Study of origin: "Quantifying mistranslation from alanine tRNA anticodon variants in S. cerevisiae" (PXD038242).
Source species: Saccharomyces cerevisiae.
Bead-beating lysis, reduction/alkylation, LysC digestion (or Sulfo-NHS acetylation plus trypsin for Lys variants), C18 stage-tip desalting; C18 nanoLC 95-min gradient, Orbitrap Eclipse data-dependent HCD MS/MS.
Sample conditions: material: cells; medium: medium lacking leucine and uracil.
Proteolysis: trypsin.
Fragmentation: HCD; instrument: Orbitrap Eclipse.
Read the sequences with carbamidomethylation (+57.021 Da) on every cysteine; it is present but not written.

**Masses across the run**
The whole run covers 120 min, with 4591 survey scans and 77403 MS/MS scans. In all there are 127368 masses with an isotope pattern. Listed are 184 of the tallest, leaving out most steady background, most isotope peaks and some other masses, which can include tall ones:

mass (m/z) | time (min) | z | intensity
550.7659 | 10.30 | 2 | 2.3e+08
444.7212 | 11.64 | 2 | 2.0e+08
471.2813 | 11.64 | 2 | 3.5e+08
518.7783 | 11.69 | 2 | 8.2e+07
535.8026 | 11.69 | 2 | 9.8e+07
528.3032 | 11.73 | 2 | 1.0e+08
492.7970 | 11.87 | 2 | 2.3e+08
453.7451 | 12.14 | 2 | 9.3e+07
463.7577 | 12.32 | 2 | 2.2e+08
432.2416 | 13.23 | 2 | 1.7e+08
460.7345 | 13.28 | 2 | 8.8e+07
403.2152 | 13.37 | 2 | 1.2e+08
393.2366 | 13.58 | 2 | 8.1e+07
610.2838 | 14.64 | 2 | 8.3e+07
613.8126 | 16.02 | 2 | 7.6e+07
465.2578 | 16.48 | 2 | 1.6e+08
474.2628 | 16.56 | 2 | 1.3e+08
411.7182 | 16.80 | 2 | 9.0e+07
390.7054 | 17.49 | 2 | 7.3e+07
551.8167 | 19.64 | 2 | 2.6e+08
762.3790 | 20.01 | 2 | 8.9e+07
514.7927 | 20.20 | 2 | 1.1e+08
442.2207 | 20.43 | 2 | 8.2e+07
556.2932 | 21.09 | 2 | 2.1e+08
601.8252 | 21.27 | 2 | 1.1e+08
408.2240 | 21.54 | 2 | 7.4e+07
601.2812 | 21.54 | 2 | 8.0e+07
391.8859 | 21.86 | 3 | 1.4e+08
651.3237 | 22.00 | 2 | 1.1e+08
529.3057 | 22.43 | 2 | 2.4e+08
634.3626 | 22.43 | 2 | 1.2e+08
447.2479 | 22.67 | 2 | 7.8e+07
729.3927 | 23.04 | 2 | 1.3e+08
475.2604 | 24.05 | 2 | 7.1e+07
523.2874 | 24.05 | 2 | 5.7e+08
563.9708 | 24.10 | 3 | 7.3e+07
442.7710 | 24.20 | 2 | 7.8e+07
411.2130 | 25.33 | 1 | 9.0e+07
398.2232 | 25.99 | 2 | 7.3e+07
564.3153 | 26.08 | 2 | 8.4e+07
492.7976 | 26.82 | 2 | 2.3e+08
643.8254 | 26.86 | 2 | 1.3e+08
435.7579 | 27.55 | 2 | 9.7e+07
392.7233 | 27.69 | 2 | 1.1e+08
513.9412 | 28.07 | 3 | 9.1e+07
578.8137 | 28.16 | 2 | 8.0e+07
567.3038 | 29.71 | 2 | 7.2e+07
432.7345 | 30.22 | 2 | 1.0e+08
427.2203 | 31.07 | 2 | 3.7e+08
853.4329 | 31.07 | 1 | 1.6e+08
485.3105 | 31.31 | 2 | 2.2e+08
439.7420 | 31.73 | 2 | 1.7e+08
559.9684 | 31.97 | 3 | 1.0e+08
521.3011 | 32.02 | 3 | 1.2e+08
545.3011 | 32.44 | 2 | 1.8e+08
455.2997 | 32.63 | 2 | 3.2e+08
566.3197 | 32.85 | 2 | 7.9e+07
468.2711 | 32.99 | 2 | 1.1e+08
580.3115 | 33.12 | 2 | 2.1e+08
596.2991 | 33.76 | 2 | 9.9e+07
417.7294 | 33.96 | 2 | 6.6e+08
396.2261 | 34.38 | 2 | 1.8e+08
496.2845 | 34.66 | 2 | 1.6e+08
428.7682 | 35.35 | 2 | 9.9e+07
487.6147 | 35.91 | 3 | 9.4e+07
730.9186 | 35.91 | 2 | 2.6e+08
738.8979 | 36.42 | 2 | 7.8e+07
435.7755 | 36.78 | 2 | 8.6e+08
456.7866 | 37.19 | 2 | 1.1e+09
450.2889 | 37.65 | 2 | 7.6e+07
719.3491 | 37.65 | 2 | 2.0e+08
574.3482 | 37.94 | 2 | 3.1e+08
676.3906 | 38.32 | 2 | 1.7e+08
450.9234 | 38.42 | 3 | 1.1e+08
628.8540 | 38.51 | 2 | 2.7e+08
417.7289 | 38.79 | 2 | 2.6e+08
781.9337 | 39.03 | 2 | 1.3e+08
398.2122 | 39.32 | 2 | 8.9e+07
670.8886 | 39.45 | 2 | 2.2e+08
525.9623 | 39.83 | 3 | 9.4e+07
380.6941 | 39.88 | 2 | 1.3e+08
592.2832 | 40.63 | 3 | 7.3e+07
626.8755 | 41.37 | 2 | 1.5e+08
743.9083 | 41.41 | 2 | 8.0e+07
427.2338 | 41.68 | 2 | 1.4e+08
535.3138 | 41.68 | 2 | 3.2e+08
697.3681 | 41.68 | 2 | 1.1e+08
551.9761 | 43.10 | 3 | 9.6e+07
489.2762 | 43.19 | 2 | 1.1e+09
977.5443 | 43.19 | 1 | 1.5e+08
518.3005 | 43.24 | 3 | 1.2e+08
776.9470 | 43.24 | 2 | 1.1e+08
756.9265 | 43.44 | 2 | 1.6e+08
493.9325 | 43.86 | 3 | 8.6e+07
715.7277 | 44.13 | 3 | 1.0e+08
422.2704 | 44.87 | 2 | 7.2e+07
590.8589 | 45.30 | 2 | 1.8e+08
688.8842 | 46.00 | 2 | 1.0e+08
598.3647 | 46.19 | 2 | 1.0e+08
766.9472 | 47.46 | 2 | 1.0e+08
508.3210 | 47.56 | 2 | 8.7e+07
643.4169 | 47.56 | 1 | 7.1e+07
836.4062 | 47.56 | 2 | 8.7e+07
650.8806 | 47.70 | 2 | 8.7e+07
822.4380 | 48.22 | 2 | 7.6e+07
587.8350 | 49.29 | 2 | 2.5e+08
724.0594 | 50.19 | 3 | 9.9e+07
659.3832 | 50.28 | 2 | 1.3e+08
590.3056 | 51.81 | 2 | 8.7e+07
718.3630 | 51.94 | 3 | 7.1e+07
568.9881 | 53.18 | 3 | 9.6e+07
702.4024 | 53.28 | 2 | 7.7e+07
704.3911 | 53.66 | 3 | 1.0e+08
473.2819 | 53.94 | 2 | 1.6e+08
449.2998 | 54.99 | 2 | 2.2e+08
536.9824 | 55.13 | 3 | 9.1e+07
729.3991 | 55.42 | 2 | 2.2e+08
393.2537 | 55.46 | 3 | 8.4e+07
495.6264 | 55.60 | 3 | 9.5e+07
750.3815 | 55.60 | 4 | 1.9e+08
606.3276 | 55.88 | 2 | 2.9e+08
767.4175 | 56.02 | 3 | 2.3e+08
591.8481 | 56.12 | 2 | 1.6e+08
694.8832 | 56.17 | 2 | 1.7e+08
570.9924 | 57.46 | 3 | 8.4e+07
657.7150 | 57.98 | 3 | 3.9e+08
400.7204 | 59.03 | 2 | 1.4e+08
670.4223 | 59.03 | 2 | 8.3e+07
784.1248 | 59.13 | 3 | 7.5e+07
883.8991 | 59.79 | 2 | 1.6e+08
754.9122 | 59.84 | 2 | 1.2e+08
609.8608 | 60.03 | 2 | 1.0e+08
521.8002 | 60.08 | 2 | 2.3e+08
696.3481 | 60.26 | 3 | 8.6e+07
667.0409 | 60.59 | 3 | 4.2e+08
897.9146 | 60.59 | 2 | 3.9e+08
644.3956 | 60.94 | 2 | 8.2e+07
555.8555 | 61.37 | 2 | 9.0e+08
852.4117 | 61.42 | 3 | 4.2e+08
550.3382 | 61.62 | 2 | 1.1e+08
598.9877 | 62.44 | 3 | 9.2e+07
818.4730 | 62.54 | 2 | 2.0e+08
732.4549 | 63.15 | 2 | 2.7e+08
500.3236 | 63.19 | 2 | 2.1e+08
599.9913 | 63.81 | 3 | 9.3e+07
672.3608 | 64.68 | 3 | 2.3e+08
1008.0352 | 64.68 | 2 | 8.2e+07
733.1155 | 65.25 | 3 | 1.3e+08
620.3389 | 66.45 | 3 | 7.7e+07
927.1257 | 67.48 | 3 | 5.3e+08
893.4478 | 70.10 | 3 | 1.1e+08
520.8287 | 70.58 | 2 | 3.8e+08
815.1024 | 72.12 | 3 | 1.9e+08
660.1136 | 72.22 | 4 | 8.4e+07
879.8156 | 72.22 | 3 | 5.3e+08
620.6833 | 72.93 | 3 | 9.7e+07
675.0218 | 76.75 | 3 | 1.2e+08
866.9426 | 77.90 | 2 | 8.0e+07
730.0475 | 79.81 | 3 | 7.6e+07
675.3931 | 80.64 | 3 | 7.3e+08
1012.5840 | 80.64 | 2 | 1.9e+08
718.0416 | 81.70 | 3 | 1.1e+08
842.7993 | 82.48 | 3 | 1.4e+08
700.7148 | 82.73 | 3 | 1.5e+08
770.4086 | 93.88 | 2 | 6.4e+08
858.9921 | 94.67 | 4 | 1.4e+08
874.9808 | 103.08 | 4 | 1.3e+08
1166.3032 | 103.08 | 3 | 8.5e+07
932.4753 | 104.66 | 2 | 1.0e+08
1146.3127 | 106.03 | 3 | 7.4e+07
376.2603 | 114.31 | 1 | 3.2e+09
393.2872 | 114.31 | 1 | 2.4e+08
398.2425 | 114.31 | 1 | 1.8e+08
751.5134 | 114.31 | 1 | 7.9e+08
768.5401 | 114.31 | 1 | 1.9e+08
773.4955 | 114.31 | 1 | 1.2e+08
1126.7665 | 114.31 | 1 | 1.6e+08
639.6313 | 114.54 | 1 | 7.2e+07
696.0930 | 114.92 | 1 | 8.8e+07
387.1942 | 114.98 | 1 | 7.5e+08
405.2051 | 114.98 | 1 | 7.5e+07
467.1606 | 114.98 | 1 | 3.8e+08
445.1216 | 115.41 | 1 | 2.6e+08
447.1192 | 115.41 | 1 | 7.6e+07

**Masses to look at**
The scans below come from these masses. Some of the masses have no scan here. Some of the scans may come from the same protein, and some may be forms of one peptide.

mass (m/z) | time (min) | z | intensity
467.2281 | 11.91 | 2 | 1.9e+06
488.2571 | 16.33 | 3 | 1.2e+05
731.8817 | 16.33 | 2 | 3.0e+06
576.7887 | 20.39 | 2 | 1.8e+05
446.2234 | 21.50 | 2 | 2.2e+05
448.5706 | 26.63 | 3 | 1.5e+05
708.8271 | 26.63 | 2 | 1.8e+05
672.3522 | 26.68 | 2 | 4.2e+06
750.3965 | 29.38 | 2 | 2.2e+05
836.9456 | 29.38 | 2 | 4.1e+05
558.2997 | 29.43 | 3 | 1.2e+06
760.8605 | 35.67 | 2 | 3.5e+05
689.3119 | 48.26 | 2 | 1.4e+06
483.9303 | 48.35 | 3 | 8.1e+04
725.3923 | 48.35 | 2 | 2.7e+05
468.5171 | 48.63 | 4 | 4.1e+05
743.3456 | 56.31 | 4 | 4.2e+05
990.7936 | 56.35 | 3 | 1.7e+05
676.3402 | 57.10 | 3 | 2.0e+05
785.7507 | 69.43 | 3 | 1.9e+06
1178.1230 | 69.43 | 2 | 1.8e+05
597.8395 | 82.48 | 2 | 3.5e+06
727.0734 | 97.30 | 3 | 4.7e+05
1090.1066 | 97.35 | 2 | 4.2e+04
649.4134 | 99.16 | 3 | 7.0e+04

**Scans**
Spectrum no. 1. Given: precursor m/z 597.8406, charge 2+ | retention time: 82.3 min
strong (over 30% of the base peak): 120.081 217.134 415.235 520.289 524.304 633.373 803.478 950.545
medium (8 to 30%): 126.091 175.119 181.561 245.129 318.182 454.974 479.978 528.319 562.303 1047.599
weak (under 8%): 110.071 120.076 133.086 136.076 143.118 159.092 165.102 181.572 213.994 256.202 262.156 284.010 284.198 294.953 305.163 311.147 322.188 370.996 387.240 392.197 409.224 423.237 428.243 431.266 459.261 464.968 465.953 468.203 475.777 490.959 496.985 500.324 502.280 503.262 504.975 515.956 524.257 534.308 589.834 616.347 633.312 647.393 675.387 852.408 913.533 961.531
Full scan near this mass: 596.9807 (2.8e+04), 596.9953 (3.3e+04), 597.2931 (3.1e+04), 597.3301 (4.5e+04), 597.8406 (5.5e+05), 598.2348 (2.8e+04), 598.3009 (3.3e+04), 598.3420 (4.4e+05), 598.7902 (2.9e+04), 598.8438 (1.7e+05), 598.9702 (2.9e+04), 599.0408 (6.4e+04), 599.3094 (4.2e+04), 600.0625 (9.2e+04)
Likeliest peptide: FPFK(+42.01)IPTFR [very strong, 99%]
Marked peaks:
175.119 → y1
322.188 → y2
423.237 → y3
520.289 → y4
633.373 → y5
803.478 → y6
950.545 → y7
475.777 → y7²⁺
1047.599 → y8
524.304 → y8²⁺
245.129 → b2
392.197 → b3
562.303 → b4
675.387 → b5
305.163 → y2-NH3
502.280 → y4-H2O
503.262 → y4-NH3
616.347 → y5-NH3
428.243 → b7-H2O²⁺
217.134 → a2
534.308 → a4
647.393 → a5
256.202 → int. K(+42.01)I-CO
284.198 → int. K(+42.01)I
318.182 → int. FK(+42.01)
415.235 → int. PFK(+42.01)
431.266 → int. FK(+42.01)I
459.261 → int. IPTF
528.319 → int. PFK(+42.01)I
120.081 → imm. F
126.091 → imm. K(ac)-NH3
143.118 → imm. K(ac)

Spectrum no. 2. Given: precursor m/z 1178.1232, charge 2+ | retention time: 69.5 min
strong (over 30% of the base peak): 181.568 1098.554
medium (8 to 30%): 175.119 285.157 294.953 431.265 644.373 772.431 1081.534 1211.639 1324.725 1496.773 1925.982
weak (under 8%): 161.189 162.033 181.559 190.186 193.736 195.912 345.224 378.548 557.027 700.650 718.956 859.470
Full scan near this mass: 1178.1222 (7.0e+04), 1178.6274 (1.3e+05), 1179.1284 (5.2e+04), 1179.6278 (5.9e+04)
Likeliest peptide: FLK(+42.01)NSNLGDIIPNDQGEIK(+42.01)R [weak, 40%]; something else [weak, 60%]
Marked peaks:
175.119 → y1
345.224 → y2
644.373 → y5
772.431 → y6
1098.554 → y9
1211.639 → y10
1324.725 → y11
1496.773 → y13
431.265 → b3
859.470 → b7
1081.534 → y9-NH3
285.157 → int. K(+42.01)N

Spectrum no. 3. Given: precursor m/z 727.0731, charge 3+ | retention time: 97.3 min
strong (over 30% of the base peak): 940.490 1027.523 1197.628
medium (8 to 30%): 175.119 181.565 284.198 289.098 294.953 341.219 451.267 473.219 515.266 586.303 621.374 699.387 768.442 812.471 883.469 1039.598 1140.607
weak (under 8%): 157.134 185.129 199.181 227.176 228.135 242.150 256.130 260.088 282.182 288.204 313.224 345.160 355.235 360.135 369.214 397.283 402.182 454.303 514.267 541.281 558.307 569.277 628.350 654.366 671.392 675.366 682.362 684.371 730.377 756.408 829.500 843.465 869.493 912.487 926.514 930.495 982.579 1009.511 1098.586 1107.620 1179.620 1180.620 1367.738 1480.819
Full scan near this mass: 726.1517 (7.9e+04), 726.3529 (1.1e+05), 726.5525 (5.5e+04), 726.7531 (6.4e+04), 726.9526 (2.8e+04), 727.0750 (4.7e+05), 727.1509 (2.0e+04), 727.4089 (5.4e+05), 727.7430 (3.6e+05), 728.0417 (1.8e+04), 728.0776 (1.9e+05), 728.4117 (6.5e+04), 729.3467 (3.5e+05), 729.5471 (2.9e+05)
Likeliest peptide: LACQLILK(+42.01)GLSGDFK(+42.01)YLR [strong, 90%]
Marked peaks:
175.119 → y1
288.204 → y2
451.267 → y3
621.374 → y4
768.442 → y5
883.469 → y6
940.490 → y7
1027.523 → y8
514.267 → y8²⁺
1140.607 → y9
1197.628 → y10
1367.738 → y11
684.371 → y11²⁺
1480.819 → y12
185.129 → b2
345.160 → b3
473.219 → b4
586.303 → b5
699.387 → b6
812.471 → b7
982.579 → b8
1039.598 → b9
1009.511 → y8-H2O
1179.620 → y10-H2O
675.366 → y11-H2O²⁺
569.277 → b5-NH3
682.362 → b6-NH3
157.134 → a2
558.307 → a5
671.392 → a6
199.181 → int. LI-CO
227.176 → int. LI
228.135 → int. K(+42.01)G
242.150 → int. QL
260.088 → int. SGD
284.198 → int. LK(+42.01)
289.098 → int. CQ
341.219 → int. LK(+42.01)G
355.235 → int. QLI
360.135 → int. ACQ
397.283 → int. ILK(+42.01)
402.182 → int. CQL
454.303 → int. ILK(+42.01)G
515.266 → int. CQLI
1180.620 → y10-H2O isotope

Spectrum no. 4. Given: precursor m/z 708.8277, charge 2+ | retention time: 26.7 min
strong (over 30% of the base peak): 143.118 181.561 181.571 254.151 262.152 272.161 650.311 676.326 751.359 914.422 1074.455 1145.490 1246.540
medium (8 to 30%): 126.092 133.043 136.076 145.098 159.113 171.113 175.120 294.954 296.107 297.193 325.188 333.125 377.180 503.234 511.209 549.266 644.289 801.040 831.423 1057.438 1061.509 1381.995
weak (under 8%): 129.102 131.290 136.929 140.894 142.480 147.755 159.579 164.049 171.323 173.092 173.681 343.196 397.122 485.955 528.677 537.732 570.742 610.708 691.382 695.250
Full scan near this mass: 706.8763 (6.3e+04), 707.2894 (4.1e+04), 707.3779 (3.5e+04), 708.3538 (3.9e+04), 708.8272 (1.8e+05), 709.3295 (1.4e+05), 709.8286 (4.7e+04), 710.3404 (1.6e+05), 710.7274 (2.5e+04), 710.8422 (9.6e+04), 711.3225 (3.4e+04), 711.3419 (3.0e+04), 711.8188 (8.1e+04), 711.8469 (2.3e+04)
Likeliest peptide: GITACYTTTADSR [very strong, 99%]
Marked peaks:
175.120 → y1
262.152 → y2
377.180 → y3
549.266 → y5
650.311 → y6
751.359 → y7
914.422 → y8
1074.455 → y9
537.732 → y9²⁺
1145.490 → y10
1246.540 → y11
171.113 → b2
272.161 → b3
343.196 → b4
503.234 → b5
254.151 → b3-H2O
325.188 → b4-H2O
143.118 → a2
145.098 → int. TA-CO
173.092 → int. TA
333.125 → int. TAC
133.043 → imm. C(cam)
136.076 → imm. Y

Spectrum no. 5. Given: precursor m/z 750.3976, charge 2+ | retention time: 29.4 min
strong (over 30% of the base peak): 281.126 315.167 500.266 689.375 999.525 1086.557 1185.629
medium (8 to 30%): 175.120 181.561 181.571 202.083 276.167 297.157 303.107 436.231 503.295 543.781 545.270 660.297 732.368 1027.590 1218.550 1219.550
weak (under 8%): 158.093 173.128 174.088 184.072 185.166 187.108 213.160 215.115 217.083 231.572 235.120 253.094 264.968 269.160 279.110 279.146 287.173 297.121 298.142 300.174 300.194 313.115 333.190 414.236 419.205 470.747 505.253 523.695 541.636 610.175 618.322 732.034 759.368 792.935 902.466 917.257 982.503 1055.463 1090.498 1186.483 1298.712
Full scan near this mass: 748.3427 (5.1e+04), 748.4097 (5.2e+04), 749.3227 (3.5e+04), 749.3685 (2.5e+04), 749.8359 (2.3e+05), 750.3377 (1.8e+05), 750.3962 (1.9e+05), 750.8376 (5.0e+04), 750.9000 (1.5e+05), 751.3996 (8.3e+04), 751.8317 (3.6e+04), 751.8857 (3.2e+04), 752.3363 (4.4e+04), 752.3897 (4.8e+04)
Likeliest peptide: NSLVSPK(+42.01)NDK(+42.01)SAR [strong, 90%]
Marked peaks:
175.120 → y1
333.190 → y3
503.295 → y4
618.322 → y5
732.368 → y6
902.466 → y7
999.525 → y8
500.266 → y8²⁺
1086.557 → y9
543.781 → y9²⁺
1185.629 → y10
1298.712 → y11
202.083 → b2
315.167 → b3
414.236 → b4
158.093 → y1-NH3
982.503 → y8-NH3
184.072 → b2-H2O
297.157 → b3-H2O
298.142 → b3-NH3
174.088 → a2
287.173 → a3
185.166 → int. LV-CO
187.108 → int. VS
213.160 → int. LV
300.194 → int. SLV

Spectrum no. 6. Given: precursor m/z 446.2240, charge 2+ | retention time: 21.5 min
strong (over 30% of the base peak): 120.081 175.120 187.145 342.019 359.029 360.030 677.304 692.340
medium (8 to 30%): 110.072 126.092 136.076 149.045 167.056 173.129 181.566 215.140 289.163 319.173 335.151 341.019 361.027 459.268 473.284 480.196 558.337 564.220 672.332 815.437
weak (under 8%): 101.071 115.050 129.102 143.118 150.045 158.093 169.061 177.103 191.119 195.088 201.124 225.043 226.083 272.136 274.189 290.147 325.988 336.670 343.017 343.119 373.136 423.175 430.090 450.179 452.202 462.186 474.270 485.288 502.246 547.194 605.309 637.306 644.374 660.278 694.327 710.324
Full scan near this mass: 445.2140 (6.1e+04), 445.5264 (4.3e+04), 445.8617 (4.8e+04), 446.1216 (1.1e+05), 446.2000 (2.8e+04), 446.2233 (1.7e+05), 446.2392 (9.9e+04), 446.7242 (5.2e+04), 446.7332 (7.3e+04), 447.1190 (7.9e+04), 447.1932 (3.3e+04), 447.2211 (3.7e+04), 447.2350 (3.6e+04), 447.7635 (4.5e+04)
Likeliest peptide: TLLNDCR [very strong, 99%]
Marked peaks:
175.120 → y1
335.151 → y2
450.179 → y3
564.220 → y4
677.304 → y5
215.140 → b2
158.093 → y1-NH3
547.194 → y4-NH3
660.278 → y5-NH3
187.145 → a2

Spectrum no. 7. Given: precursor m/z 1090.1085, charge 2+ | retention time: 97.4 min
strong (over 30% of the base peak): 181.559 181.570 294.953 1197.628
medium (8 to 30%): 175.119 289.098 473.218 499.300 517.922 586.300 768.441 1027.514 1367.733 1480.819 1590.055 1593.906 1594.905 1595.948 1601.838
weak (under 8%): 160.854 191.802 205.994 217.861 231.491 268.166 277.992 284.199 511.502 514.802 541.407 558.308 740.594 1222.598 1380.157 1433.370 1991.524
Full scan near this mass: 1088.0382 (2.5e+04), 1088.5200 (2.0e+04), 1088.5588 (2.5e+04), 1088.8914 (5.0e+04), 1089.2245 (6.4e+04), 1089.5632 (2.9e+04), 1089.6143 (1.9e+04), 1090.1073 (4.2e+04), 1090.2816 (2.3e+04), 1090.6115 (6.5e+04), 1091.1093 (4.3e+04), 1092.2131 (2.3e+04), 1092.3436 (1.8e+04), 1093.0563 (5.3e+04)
Likeliest peptide: LACQLILK(+42.01)GLSGDFK(+42.01)YLR [weak, 40%]; something else [weak, 60%]
Marked peaks:
175.119 → y1
768.441 → y5
1027.514 → y8
1197.628 → y10
1367.733 → y11
1480.819 → y12
1593.906 → y13
473.218 → b4
586.300 → b5
558.308 → a5
1594.905 → y13 isotope

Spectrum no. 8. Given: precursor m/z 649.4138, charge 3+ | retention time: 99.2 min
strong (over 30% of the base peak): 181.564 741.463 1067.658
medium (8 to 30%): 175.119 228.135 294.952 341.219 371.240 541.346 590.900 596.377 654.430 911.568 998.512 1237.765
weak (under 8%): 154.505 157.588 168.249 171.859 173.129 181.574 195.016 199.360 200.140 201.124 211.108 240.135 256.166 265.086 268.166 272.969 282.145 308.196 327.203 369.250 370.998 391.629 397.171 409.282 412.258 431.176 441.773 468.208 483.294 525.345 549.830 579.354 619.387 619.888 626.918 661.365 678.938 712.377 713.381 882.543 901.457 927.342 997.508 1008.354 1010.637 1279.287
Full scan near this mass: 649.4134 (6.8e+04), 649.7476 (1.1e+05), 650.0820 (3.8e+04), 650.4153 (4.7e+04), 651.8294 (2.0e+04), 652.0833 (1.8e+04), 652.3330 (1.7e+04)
Likeliest peptide: INLIAAIK(+42.01)GVK(+42.01)SIK(+42.01)PVR [strong, 90%]
Marked peaks:
175.119 → y1
371.240 → y3
541.346 → y4
654.430 → y5
741.463 → y6
911.568 → y7
1010.637 → y8
1067.658 → y9
1237.765 → y10
619.387 → y10²⁺
228.135 → b2
341.219 → b3
525.345 → b5
596.377 → b6
211.108 → b2-NH3
579.354 → b6-NH3
200.140 → a2
173.129 → int. SI-CO
201.124 → int. SI
256.166 → int. IAA
268.166 → int. K(+42.01)P
327.203 → int. K(+42.01)GV
369.250 → int. LIAA
412.258 → int. NLIA
619.888 → y10²⁺ isotope

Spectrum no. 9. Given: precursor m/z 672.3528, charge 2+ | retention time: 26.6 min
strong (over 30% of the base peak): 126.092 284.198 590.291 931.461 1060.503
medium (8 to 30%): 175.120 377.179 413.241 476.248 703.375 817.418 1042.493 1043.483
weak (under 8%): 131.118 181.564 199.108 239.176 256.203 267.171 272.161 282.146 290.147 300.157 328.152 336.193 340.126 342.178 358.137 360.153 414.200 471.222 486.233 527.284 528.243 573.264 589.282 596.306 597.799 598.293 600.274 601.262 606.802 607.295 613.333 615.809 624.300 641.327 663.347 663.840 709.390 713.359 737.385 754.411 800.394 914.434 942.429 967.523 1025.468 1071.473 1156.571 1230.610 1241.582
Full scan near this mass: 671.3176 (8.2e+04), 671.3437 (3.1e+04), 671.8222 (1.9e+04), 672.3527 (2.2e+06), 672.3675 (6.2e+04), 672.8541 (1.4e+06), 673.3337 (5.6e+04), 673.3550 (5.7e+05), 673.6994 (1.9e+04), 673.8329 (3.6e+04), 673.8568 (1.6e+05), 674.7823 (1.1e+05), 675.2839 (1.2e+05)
Likeliest peptide: LK(+42.01)ENNINVSDR [very strong, 99%]
Marked peaks:
175.120 → y1
290.147 → y2
377.179 → y3
476.248 → y4
590.291 → y5
703.375 → y6
817.418 → y7
931.461 → y8
1060.503 → y9
1230.610 → y10
615.809 → y10²⁺
284.198 → b2
413.241 → b3
527.284 → b4
641.327 → b5
754.411 → b6
967.523 → b8
360.153 → y3-NH3
573.264 → y5-NH3
800.394 → y7-NH3
914.434 → y8-NH3
1042.493 → y9-H2O
1043.483 → y9-NH3
606.802 → y10-H2O²⁺
607.295 → y10-NH3²⁺
267.171 → b2-NH3
624.300 → b5-NH3
737.385 → b6-NH3
256.203 → a2
613.333 → a5
663.347 → precursor-H2O²⁺
663.840 → precursor-NH3²⁺
272.161 → int. K(+42.01)E-CO
282.146 → int. K(+42.01)E-H2O
300.157 → int. K(+42.01)E
340.126 → int. ENN-H2O
342.178 → int. NNI
358.137 → int. ENN
414.200 → int. K(+42.01)EN
471.222 → int. ENNI
528.243 → int. K(+42.01)ENN
126.092 → imm. K(ac)-NH3

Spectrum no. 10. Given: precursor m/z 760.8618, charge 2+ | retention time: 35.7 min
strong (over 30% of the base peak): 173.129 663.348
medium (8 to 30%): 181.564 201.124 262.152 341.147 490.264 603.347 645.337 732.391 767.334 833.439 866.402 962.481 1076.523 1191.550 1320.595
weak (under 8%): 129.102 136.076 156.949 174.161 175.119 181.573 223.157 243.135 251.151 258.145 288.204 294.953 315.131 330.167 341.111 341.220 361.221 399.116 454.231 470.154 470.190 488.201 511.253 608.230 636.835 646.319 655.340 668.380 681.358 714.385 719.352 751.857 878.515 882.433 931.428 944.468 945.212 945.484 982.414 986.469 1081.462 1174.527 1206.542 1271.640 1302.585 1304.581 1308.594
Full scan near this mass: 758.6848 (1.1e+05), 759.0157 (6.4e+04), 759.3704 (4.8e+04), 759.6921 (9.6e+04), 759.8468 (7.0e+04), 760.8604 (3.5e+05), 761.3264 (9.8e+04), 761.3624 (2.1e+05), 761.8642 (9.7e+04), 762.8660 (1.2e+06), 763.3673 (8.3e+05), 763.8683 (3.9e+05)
Likeliest peptide: SLEDNETEIEVSR [very strong, 99%]
Marked peaks:
175.119 → y1
262.152 → y2
361.221 → y3
490.264 → y4
603.347 → y5
732.391 → y6
833.439 → y7
962.481 → y8
1076.523 → y9
1191.550 → y10
1320.595 → y11
201.124 → b2
330.167 → b3
714.385 → y6-H2O
944.468 → y8-H2O
1174.527 → y10-NH3
1302.585 → y11-H2O
173.129 → a2
751.857 → precursor-H2O²⁺
243.135 → int. LE

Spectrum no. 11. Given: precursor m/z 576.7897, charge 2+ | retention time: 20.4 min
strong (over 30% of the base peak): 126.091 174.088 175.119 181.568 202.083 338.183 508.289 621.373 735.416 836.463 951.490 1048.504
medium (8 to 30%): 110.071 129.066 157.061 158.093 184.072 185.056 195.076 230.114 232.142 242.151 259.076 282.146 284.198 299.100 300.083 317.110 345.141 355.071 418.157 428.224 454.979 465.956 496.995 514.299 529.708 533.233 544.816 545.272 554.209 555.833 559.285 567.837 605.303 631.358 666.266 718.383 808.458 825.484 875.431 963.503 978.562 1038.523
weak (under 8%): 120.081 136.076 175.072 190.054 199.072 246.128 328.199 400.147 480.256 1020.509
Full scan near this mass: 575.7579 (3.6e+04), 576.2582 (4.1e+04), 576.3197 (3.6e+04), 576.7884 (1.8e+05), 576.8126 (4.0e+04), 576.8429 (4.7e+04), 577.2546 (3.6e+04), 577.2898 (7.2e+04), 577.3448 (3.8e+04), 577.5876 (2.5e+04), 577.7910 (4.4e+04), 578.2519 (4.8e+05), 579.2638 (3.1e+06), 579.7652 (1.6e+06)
Likeliest peptide: NSDTNIK(+42.01)YR [very strong, 99%]
Marked peaks:
175.119 → y1
338.183 → y2
508.289 → y3
621.373 → y4
735.416 → y5
836.463 → y6
951.490 → y7
1038.523 → y8
202.083 → b2
317.110 → b3
418.157 → b4
158.093 → y1-NH3
718.383 → y5-NH3
1020.509 → y8-H2O
184.072 → b2-H2O
185.056 → b2-NH3
299.100 → b3-H2O
300.083 → b3-NH3
400.147 → b4-H2O
174.088 → a2
284.198 → int. IK(+42.01)
126.091 → imm. K(ac)-NH3
136.076 → imm. Y

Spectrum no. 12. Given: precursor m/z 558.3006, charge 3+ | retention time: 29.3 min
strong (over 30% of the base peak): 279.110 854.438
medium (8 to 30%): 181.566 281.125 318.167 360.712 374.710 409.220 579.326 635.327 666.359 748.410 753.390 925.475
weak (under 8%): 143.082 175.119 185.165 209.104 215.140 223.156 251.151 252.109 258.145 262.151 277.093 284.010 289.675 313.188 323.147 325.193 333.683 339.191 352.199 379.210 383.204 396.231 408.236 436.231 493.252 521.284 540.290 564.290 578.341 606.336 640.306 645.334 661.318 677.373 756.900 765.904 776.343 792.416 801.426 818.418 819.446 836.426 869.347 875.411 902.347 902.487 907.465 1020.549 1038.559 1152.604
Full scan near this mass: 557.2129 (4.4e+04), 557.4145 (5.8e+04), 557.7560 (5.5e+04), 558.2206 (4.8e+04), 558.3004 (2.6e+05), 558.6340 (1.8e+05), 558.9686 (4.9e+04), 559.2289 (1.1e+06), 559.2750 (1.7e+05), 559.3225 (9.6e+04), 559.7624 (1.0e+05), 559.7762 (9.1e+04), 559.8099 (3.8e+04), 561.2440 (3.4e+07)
Likeliest peptide: AAK(+42.01)AHNIATSSK(+42.01)FSR [strong, 90%]
Marked peaks:
175.119 → y1
262.151 → y2
409.220 → y3
579.326 → y4
666.359 → y5
333.683 → y5²⁺
753.390 → y6
854.438 → y7
925.475 → y8
1038.559 → y9
1152.604 → y10
645.334 → y11²⁺
765.904 → y13²⁺
801.426 → y14²⁺
143.082 → b2
313.188 → b3
521.284 → b5
635.327 → b6
318.167 → b6²⁺
748.410 → b7
374.710 → b7²⁺
819.446 → b8
836.426 → y7-H2O
907.465 → y8-H2O
1020.549 → y9-H2O
756.900 → y13-H2O²⁺
792.416 → y14-H2O²⁺
902.487 → b9-H2O
209.104 → int. AH
252.109 → int. HN
258.145 → int. SK(+42.01)
323.147 → int. AHN
379.210 → int. K(+42.01)AH
436.231 → int. AHNI
493.252 → int. K(+42.01)AHN

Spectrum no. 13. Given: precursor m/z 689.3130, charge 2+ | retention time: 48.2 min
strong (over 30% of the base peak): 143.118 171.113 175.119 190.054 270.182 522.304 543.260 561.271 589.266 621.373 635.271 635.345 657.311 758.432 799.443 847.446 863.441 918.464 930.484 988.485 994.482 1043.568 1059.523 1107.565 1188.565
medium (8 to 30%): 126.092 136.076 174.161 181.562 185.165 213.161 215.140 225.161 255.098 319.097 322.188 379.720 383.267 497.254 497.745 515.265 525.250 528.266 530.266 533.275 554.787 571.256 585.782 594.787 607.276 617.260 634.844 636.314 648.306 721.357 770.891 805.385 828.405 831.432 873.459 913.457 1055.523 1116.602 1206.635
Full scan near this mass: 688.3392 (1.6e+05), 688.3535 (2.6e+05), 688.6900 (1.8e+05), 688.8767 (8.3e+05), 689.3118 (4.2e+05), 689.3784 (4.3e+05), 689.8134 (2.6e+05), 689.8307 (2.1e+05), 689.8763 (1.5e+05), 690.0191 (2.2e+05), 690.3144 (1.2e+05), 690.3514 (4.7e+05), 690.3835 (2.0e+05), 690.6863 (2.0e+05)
Likeliest peptide: (+42.01)-M(+15.99)EADDHVSLFR [very strong, 99%]
Marked peaks:
175.119 → y1
322.188 → y2
522.304 → y4
621.373 → y5
758.432 → y6
379.720 → y6²⁺
873.459 → y7
988.485 → y8
1059.523 → y9
530.266 → y9²⁺
1188.565 → y10
594.787 → y10²⁺
190.054 → b1
319.097 → b2
585.782 → y10-H2O²⁺
255.098 → b2-CH4SO
657.311 → precursor-CH4SO²⁺

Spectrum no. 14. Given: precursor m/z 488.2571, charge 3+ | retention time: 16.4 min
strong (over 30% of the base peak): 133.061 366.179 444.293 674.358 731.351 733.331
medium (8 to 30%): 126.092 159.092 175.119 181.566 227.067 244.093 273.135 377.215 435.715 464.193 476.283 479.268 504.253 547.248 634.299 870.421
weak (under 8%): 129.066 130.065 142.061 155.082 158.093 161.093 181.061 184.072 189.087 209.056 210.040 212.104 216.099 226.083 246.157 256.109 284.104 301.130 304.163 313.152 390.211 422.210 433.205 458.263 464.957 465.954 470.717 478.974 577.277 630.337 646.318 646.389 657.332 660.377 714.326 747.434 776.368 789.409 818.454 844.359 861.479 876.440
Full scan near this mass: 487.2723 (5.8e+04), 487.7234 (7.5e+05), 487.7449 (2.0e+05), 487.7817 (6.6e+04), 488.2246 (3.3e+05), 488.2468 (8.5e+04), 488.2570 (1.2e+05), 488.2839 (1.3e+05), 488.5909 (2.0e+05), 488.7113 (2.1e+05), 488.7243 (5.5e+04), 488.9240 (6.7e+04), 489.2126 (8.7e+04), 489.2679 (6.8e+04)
Likeliest peptide: TSPNTTNTK(+42.01)VTTR [strong, 90%]
Marked peaks:
175.119 → y1
377.215 → y3
476.283 → y4
646.389 → y5
747.434 → y6
861.479 → y7
189.087 → b2
158.093 → y1-NH3
161.093 → a2
126.092 → imm. K(ac)-NH3

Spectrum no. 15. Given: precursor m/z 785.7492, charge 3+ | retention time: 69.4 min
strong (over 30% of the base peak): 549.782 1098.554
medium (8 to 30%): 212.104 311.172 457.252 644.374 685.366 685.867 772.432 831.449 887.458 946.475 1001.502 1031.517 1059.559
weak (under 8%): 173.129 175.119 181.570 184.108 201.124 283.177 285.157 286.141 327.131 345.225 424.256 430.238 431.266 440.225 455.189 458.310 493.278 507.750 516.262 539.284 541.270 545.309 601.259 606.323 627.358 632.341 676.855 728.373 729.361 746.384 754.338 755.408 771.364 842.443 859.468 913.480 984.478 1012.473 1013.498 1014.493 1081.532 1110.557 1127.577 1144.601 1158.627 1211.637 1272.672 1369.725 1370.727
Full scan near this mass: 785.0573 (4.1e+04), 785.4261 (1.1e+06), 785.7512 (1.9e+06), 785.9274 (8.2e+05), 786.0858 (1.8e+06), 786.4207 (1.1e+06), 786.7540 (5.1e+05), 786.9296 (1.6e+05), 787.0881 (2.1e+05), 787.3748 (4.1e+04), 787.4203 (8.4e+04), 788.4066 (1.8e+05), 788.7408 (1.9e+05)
Likeliest peptide: FLK(+42.01)NSNLGDIIPNDQGEIK(+42.01)R [moderate, 75%]; something else [very weak, 25%]
Marked peaks:
175.119 → y1
345.225 → y2
458.310 → y3
644.374 → y5
772.432 → y6
887.458 → y7
1001.502 → y8
1098.554 → y9
549.782 → y9²⁺
1211.637 → y10
606.323 → y10²⁺
431.266 → b3
545.309 → b4
632.341 → b5
746.384 → b6
859.468 → b7
430.238 → b7²⁺
1031.517 → b9
516.262 → b9²⁺
1144.601 → b10
755.408 → y6-NH3
984.478 → y8-NH3
1081.532 → y9-NH3
541.270 → y9-NH3²⁺
728.373 → b6-H2O
729.361 → b6-NH3
842.443 → b7-NH3
1013.498 → b9-H2O
1014.493 → b9-NH3
507.750 → b9-NH3²⁺
1127.577 → b10-NH3
184.108 → int. PN-CO
212.104 → int. PN
285.157 → int. K(+42.01)N
286.141 → int. LGD
327.131 → int. PND
455.189 → int. PNDQ

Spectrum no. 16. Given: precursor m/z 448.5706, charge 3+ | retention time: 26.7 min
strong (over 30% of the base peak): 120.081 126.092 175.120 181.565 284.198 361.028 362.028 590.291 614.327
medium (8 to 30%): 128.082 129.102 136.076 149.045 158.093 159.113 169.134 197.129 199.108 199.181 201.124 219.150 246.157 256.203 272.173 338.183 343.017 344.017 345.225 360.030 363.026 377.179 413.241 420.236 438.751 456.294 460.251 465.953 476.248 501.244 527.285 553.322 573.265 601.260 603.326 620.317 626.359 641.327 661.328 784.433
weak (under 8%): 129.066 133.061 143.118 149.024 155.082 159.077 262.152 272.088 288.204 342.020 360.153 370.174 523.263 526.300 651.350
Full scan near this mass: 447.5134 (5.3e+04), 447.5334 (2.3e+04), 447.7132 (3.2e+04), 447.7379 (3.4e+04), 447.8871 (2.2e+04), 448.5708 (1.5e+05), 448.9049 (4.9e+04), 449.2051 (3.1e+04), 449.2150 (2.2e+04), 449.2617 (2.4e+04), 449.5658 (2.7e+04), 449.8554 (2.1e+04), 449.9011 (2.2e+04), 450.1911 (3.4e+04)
Same neutral mass as scan 9, at another charge and at about the same time. The peaks in common include that scan's b2, b3, b4, b5, y1, y3, y4 and y5.
Likeliest peptide: LK(+42.01)ENNINVSDR [very strong, 98%]
Marked peaks:
175.120 → y1
377.179 → y3
476.248 → y4
590.291 → y5
284.198 → b2
413.241 → b3
527.285 → b4
641.327 → b5
158.093 → y1-NH3
360.153 → y3-NH3
573.265 → y5-NH3
256.203 → a2
126.092 → imm. K(ac)-NH3
143.118 → imm. K(ac)

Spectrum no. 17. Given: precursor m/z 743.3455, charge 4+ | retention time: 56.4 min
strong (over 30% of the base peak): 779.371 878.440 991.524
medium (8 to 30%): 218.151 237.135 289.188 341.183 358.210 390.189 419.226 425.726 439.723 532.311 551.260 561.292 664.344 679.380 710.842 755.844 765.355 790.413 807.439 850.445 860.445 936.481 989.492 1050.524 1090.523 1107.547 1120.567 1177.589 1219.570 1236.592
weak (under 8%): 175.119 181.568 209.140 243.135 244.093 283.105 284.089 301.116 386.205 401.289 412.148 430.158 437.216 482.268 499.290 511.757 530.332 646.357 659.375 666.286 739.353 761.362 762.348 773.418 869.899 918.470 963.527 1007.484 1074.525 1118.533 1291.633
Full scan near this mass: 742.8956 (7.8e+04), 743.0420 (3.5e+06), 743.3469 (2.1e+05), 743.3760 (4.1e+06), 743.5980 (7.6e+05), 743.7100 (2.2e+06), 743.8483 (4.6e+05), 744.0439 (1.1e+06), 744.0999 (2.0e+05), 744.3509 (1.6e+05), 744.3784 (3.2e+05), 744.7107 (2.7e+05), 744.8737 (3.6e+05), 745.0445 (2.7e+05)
Likeliest peptide: HVAIDTTHFVCNDLDNEESNEELIR [very strong, 99%]
Marked peaks:
175.119 → y1
401.289 → y3
530.332 → y4
659.375 → y5
773.418 → y6
860.445 → y7
989.492 → y8
1118.533 → y9
237.135 → b2
511.757 → b9²⁺
561.292 → b10²⁺
755.844 → b13²⁺
869.899 → b15²⁺
551.260 → y9-NH3²⁺
209.140 → a2

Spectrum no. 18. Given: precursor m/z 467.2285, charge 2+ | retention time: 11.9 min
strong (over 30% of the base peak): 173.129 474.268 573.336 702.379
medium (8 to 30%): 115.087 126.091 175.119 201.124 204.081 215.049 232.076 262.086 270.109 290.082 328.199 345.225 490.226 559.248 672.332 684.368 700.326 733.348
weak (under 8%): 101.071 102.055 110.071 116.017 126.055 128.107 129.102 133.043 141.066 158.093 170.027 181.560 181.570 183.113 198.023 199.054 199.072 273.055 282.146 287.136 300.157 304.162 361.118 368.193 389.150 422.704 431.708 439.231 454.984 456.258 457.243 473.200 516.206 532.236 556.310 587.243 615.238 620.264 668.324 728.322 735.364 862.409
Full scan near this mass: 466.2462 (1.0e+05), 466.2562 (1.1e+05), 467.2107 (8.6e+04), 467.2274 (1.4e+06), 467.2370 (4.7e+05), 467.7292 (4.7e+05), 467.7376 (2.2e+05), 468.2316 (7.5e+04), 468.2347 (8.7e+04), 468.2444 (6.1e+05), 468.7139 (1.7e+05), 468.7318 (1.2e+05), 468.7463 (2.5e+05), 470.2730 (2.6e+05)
Likeliest peptide: ACEVEK(+42.01)R [very strong, 99%]
Marked peaks:
175.119 → y1
345.225 → y2
474.268 → y3
573.336 → y4
702.379 → y5
862.409 → y6
431.708 → y6²⁺
232.076 → b2
361.118 → b3
158.093 → y1-NH3
328.199 → y2-NH3
456.258 → y3-H2O
457.243 → y3-NH3
556.310 → y4-NH3
684.368 → y5-H2O
422.704 → y6-H2O²⁺
204.081 → a2
262.086 → int. CE-CO
282.146 → int. EK(+42.01)-H2O
290.082 → int. CE
300.157 → int. EK(+42.01)
389.150 → int. CEV
102.055 → imm. E
126.091 → imm. K(ac)-NH3
133.043 → imm. C(cam)

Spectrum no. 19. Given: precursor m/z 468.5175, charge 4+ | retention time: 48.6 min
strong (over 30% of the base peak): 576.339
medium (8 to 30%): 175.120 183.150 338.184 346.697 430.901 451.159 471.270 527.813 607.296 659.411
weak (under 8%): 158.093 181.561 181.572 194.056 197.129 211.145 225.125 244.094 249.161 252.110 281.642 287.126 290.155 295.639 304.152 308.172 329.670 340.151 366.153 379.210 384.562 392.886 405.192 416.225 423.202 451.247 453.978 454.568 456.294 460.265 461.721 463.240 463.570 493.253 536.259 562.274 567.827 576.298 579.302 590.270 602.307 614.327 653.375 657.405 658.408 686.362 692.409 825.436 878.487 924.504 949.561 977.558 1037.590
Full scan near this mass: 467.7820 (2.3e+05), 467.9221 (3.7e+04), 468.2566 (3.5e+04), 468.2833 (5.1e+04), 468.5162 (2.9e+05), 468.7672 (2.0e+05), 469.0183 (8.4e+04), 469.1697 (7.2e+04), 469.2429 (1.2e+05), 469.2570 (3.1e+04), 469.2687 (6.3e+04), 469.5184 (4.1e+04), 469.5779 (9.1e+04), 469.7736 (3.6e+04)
Likeliest peptide: AK(+42.01)HNNIPIVRPEWVR [strong, 85%]; (+42.01)-AKHNNIPIVRPEWVR [very weak, 10%]
Too few site-determining ions to place the modification firmly.
Marked peaks under the best match:
175.120 → y1
460.265 → y3
686.362 → y5
471.270 → y7²⁺
527.813 → y8²⁺
576.339 → y9²⁺
384.562 → y9³⁺
379.210 → b3
493.253 → b4
607.296 → b5
304.152 → b5²⁺
158.093 → y1-NH3
825.436 → y6-NH3
924.504 → y7-NH3
1037.590 → y8-NH3
567.827 → y9-NH3²⁺
225.125 → b2-NH3
590.270 → b5-NH3
295.639 → b5-NH3²⁺
579.302 → a5
183.150 → int. IP-CO
211.145 → int. IP
252.110 → int. HN
308.172 → int. K(+42.01)H
366.153 → int. HNN
536.259 → int. K(+42.01)HNN
692.409 → int. PIVRPE

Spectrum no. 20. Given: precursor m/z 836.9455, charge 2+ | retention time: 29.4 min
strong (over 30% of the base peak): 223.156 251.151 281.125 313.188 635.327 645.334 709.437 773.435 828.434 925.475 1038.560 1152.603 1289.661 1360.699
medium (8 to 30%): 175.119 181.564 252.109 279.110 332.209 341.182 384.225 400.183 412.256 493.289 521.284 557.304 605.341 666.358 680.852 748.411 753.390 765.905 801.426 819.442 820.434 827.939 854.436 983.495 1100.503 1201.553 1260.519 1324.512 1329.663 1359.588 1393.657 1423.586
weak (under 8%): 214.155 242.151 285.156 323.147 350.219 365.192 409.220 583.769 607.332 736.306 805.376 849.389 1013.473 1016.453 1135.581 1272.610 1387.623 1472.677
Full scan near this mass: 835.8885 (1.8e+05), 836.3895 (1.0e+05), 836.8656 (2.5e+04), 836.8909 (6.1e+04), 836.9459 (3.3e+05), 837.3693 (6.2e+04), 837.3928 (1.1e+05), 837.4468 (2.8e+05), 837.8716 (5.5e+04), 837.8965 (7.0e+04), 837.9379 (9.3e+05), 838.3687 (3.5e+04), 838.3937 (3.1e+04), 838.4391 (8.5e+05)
Same neutral mass as scan 12, at another charge and at about the same time. Recurring here: scan 12's y6, y7, y8, y9, y10, y11²⁺, y13²⁺ and y14²⁺.
Likeliest peptide: AAK(+42.01)AHNIATSSK(+42.01)FSR [strong, 90%]
Marked peaks:
175.119 → y1
409.220 → y3
666.358 → y5
753.390 → y6
854.436 → y7
925.475 → y8
1038.560 → y9
1152.603 → y10
1289.661 → y11
645.334 → y11²⁺
1360.699 → y12
680.852 → y12²⁺
765.905 → y13²⁺
801.426 → y14²⁺
313.188 → b3
384.225 → b4
521.284 → b5
635.327 → b6
748.411 → b7
819.442 → b8
1135.581 → y10-NH3
493.289 → a5
607.332 → a6
827.939 → precursor-H2O²⁺
828.434 → precursor-NH3²⁺
214.155 → int. AK(+42.01)-CO
242.151 → int. AK(+42.01)
252.109 → int. HN
323.147 → int. AHN
365.192 → int. HNI

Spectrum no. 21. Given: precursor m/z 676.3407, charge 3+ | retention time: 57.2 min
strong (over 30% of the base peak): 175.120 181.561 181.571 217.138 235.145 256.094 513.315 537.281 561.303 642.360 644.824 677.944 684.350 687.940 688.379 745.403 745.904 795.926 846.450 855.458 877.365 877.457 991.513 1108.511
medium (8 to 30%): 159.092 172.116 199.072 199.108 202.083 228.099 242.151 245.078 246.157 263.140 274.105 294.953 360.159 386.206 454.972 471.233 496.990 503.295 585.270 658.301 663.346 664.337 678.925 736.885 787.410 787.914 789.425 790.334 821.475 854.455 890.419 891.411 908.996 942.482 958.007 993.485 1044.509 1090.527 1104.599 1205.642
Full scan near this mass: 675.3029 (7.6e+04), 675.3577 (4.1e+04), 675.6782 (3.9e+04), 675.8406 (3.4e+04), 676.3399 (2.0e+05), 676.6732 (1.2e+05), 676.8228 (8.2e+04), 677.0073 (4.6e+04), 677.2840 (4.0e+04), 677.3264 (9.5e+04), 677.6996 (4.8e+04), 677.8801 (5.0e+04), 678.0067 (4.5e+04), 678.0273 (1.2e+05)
Likeliest peptide: GSEYTNK(+42.01)TLHK(+42.01)FFTNR [strong, 90%]
Marked peaks:
175.120 → y1
537.281 → y4
684.350 → y5
854.455 → y6
991.513 → y7
1104.599 → y8
1205.642 → y9
688.379 → y10²⁺
745.403 → y11²⁺
795.926 → y12²⁺
877.457 → y13²⁺
274.105 → b3
736.885 → y11-NH3²⁺
787.410 → y12-NH3²⁺
256.094 → b3-H2O
386.206 → int. TNK(+42.01)
745.904 → y11²⁺ isotope
787.914 → y12-NH3²⁺ isotope

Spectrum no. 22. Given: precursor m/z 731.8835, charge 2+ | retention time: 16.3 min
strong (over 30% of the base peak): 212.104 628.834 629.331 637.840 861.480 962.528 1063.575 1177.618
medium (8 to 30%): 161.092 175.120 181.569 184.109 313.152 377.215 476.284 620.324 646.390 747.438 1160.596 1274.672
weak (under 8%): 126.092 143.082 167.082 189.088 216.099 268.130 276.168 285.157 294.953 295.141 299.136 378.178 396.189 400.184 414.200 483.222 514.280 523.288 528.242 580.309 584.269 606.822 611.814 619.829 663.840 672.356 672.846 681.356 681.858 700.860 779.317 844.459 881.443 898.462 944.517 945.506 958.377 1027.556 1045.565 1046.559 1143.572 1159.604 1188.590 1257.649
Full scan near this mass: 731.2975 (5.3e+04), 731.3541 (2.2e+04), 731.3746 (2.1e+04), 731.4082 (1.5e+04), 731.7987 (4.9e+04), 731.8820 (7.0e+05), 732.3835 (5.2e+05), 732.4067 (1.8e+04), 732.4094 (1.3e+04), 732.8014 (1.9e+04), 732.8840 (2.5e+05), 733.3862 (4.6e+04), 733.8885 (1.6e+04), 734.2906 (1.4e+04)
Same neutral mass as scan 14, at another charge and at about the same time. Recurring here: scan 14's b2, y1, y3, y4, y5, y6 and y7.
Likeliest peptide: TSPNTTNTK(+42.01)VTTR [very strong, 99%]
Marked peaks:
175.120 → y1
276.168 → y2
377.215 → y3
476.284 → y4
646.390 → y5
747.438 → y6
861.480 → y7
962.528 → y8
1063.575 → y9
1177.618 → y10
1274.672 → y11
637.840 → y11²⁺
681.356 → y12²⁺
189.088 → b2
400.184 → b4
844.459 → y7-NH3
944.517 → y8-H2O
945.506 → y8-NH3
1045.565 → y9-H2O
1046.559 → y9-NH3
523.288 → y9-H2O²⁺
1159.604 → y10-H2O
1160.596 → y10-NH3
580.309 → y10-H2O²⁺
1257.649 → y11-NH3
628.834 → y11-H2O²⁺
629.331 → y11-NH3²⁺
672.356 → y12-H2O²⁺
672.846 → y12-NH3²⁺
268.130 → b3-H2O
483.222 → b5-H2O
584.269 → b6-H2O
161.092 → a2
184.109 → int. PN-CO
212.104 → int. PN
216.099 → int. NT
295.141 → int. PNT-H2O
299.136 → int. SPN
313.152 → int. PNT
414.200 → int. PNTT
528.242 → int. PNTTN
126.092 → imm. K(ac)-NH3
681.858 → y12²⁺ isotope

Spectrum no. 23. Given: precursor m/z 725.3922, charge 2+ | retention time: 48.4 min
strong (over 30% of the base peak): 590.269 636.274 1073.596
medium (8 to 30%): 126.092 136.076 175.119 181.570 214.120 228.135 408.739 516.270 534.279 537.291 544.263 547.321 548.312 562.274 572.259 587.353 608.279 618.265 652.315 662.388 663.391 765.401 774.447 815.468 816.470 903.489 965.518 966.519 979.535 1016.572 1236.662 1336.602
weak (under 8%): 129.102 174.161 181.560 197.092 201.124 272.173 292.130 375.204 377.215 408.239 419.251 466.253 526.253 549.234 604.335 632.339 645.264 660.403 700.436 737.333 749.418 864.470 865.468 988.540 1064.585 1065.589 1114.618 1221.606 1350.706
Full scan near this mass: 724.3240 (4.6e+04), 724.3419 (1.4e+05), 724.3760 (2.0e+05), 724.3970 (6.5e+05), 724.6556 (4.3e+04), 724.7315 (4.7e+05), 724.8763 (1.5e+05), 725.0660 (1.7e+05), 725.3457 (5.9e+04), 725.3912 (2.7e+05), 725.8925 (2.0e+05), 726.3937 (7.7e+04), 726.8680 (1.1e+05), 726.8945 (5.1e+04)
Likeliest peptide: VNYGLENIK(+42.01)TTR [very strong, 99%]
Marked peaks:
175.119 → y1
377.215 → y3
547.321 → y4
660.403 → y5
774.447 → y6
903.489 → y7
1016.572 → y8
1073.596 → y9
1236.662 → y10
1350.706 → y11
214.120 → b2
537.291 → b9²⁺
197.092 → b2-NH3
126.092 → imm. K(ac)-NH3
136.076 → imm. Y

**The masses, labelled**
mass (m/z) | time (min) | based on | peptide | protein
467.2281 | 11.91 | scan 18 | ACEVEK(+42.01)R | CHS5
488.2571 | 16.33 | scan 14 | TSPNTTNTK(+42.01)VTTR | TY2B-C (or a close relative)
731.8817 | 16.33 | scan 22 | TSPNTTNTK(+42.01)VTTR | TY2B-C (or a close relative)
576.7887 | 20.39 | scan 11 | NSDTNIK(+42.01)YR | TY2B-C (or a close relative)
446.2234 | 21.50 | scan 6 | TLLNDCR | TY2B-C (or a close relative)
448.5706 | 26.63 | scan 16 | LK(+42.01)ENNINVSDR | TY2B-C (or a close relative)
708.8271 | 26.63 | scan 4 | GITACYTTTADSR | TY2B-C (or a close relative)
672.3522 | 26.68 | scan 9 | LK(+42.01)ENNINVSDR | TY2B-C (or a close relative)
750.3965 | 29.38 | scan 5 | NSLVSPK(+42.01)NDK(+42.01)SAR | TY2B-C (or a close relative)
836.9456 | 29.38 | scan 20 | AAK(+42.01)AHNIATSSK(+42.01)FSR | TY2B-C (or a close relative)
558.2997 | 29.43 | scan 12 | AAK(+42.01)AHNIATSSK(+42.01)FSR | TY2B-C (or a close relative)
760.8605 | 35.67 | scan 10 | SLEDNETEIEVSR | TY2B-C (or a close relative)
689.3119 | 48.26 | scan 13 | (+42.01)-M(+15.99)EADDHVSLFR | VPS68
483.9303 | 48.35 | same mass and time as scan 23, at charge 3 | VNYGLENIK(+42.01)TTR | TY2B-C (or a close relative)
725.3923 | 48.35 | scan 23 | VNYGLENIK(+42.01)TTR | TY2B-C (or a close relative)
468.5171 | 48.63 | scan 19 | AK(+42.01)HNNIPIVRPEWVR (site uncertain) | CHS5
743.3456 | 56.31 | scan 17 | HVAIDTTHFVCNDLDNEESNEELIR | CHS5
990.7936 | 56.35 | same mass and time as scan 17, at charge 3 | HVAIDTTHFVCNDLDNEESNEELIR | CHS5
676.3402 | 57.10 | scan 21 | GSEYTNK(+42.01)TLHK(+42.01)FFTNR | TY2B-C (or a close relative)
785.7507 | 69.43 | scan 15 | FLK(+42.01)NSNLGDIIPNDQGEIK(+42.01)R (uncertain) | TY2B-C (or a close relative), if the peptide is right
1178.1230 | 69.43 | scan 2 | FLK(+42.01)NSNLGDIIPNDQGEIK(+42.01)R (only a guess) | TY2B-C (or a close relative), if the peptide is right
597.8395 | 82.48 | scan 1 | FPFK(+42.01)IPTFR | VPS68
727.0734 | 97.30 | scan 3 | LACQLILK(+42.01)GLSGDFK(+42.01)YLR | TY2B-C (or a close relative)
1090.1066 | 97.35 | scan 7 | LACQLILK(+42.01)GLSGDFK(+42.01)YLR (only a guess) | TY2B-C (or a close relative), if the peptide is right
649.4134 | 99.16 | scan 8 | INLIAAIK(+42.01)GVK(+42.01)SIK(+42.01)PVR | TY2B-C (or a close relative)

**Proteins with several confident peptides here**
- Scans 1 and 13: 2 peptides of Vacuolar protein sorting-associated protein 68 (VPS68, Q12016). These scans cover residues 1-20 of its 184 residues.
- Scans 3, 4, 5, 6, 8, 9, 10, 11, 12, 14, 16, 20, 21, 22 and 23: 12 peptides of Transposon Ty2-C Gag-Pol polyprotein (TY2B-C, P25384). These scans cover residues 293-321, 369-381, 393-407, 734-762, 773-779, 804-816, 1044-1055, 1067-1075, 1196-1208 and 1228-1244 of its 1770 residues. Each could also come from a close relative. Scans 2, 7 and 15 may belong here too.
- Scans 17, 18 and 19: 3 peptides of Chitin biosynthesis protein CHS5 (CHS5, Q12114). These scans cover residues 207-253 of its 671 residues.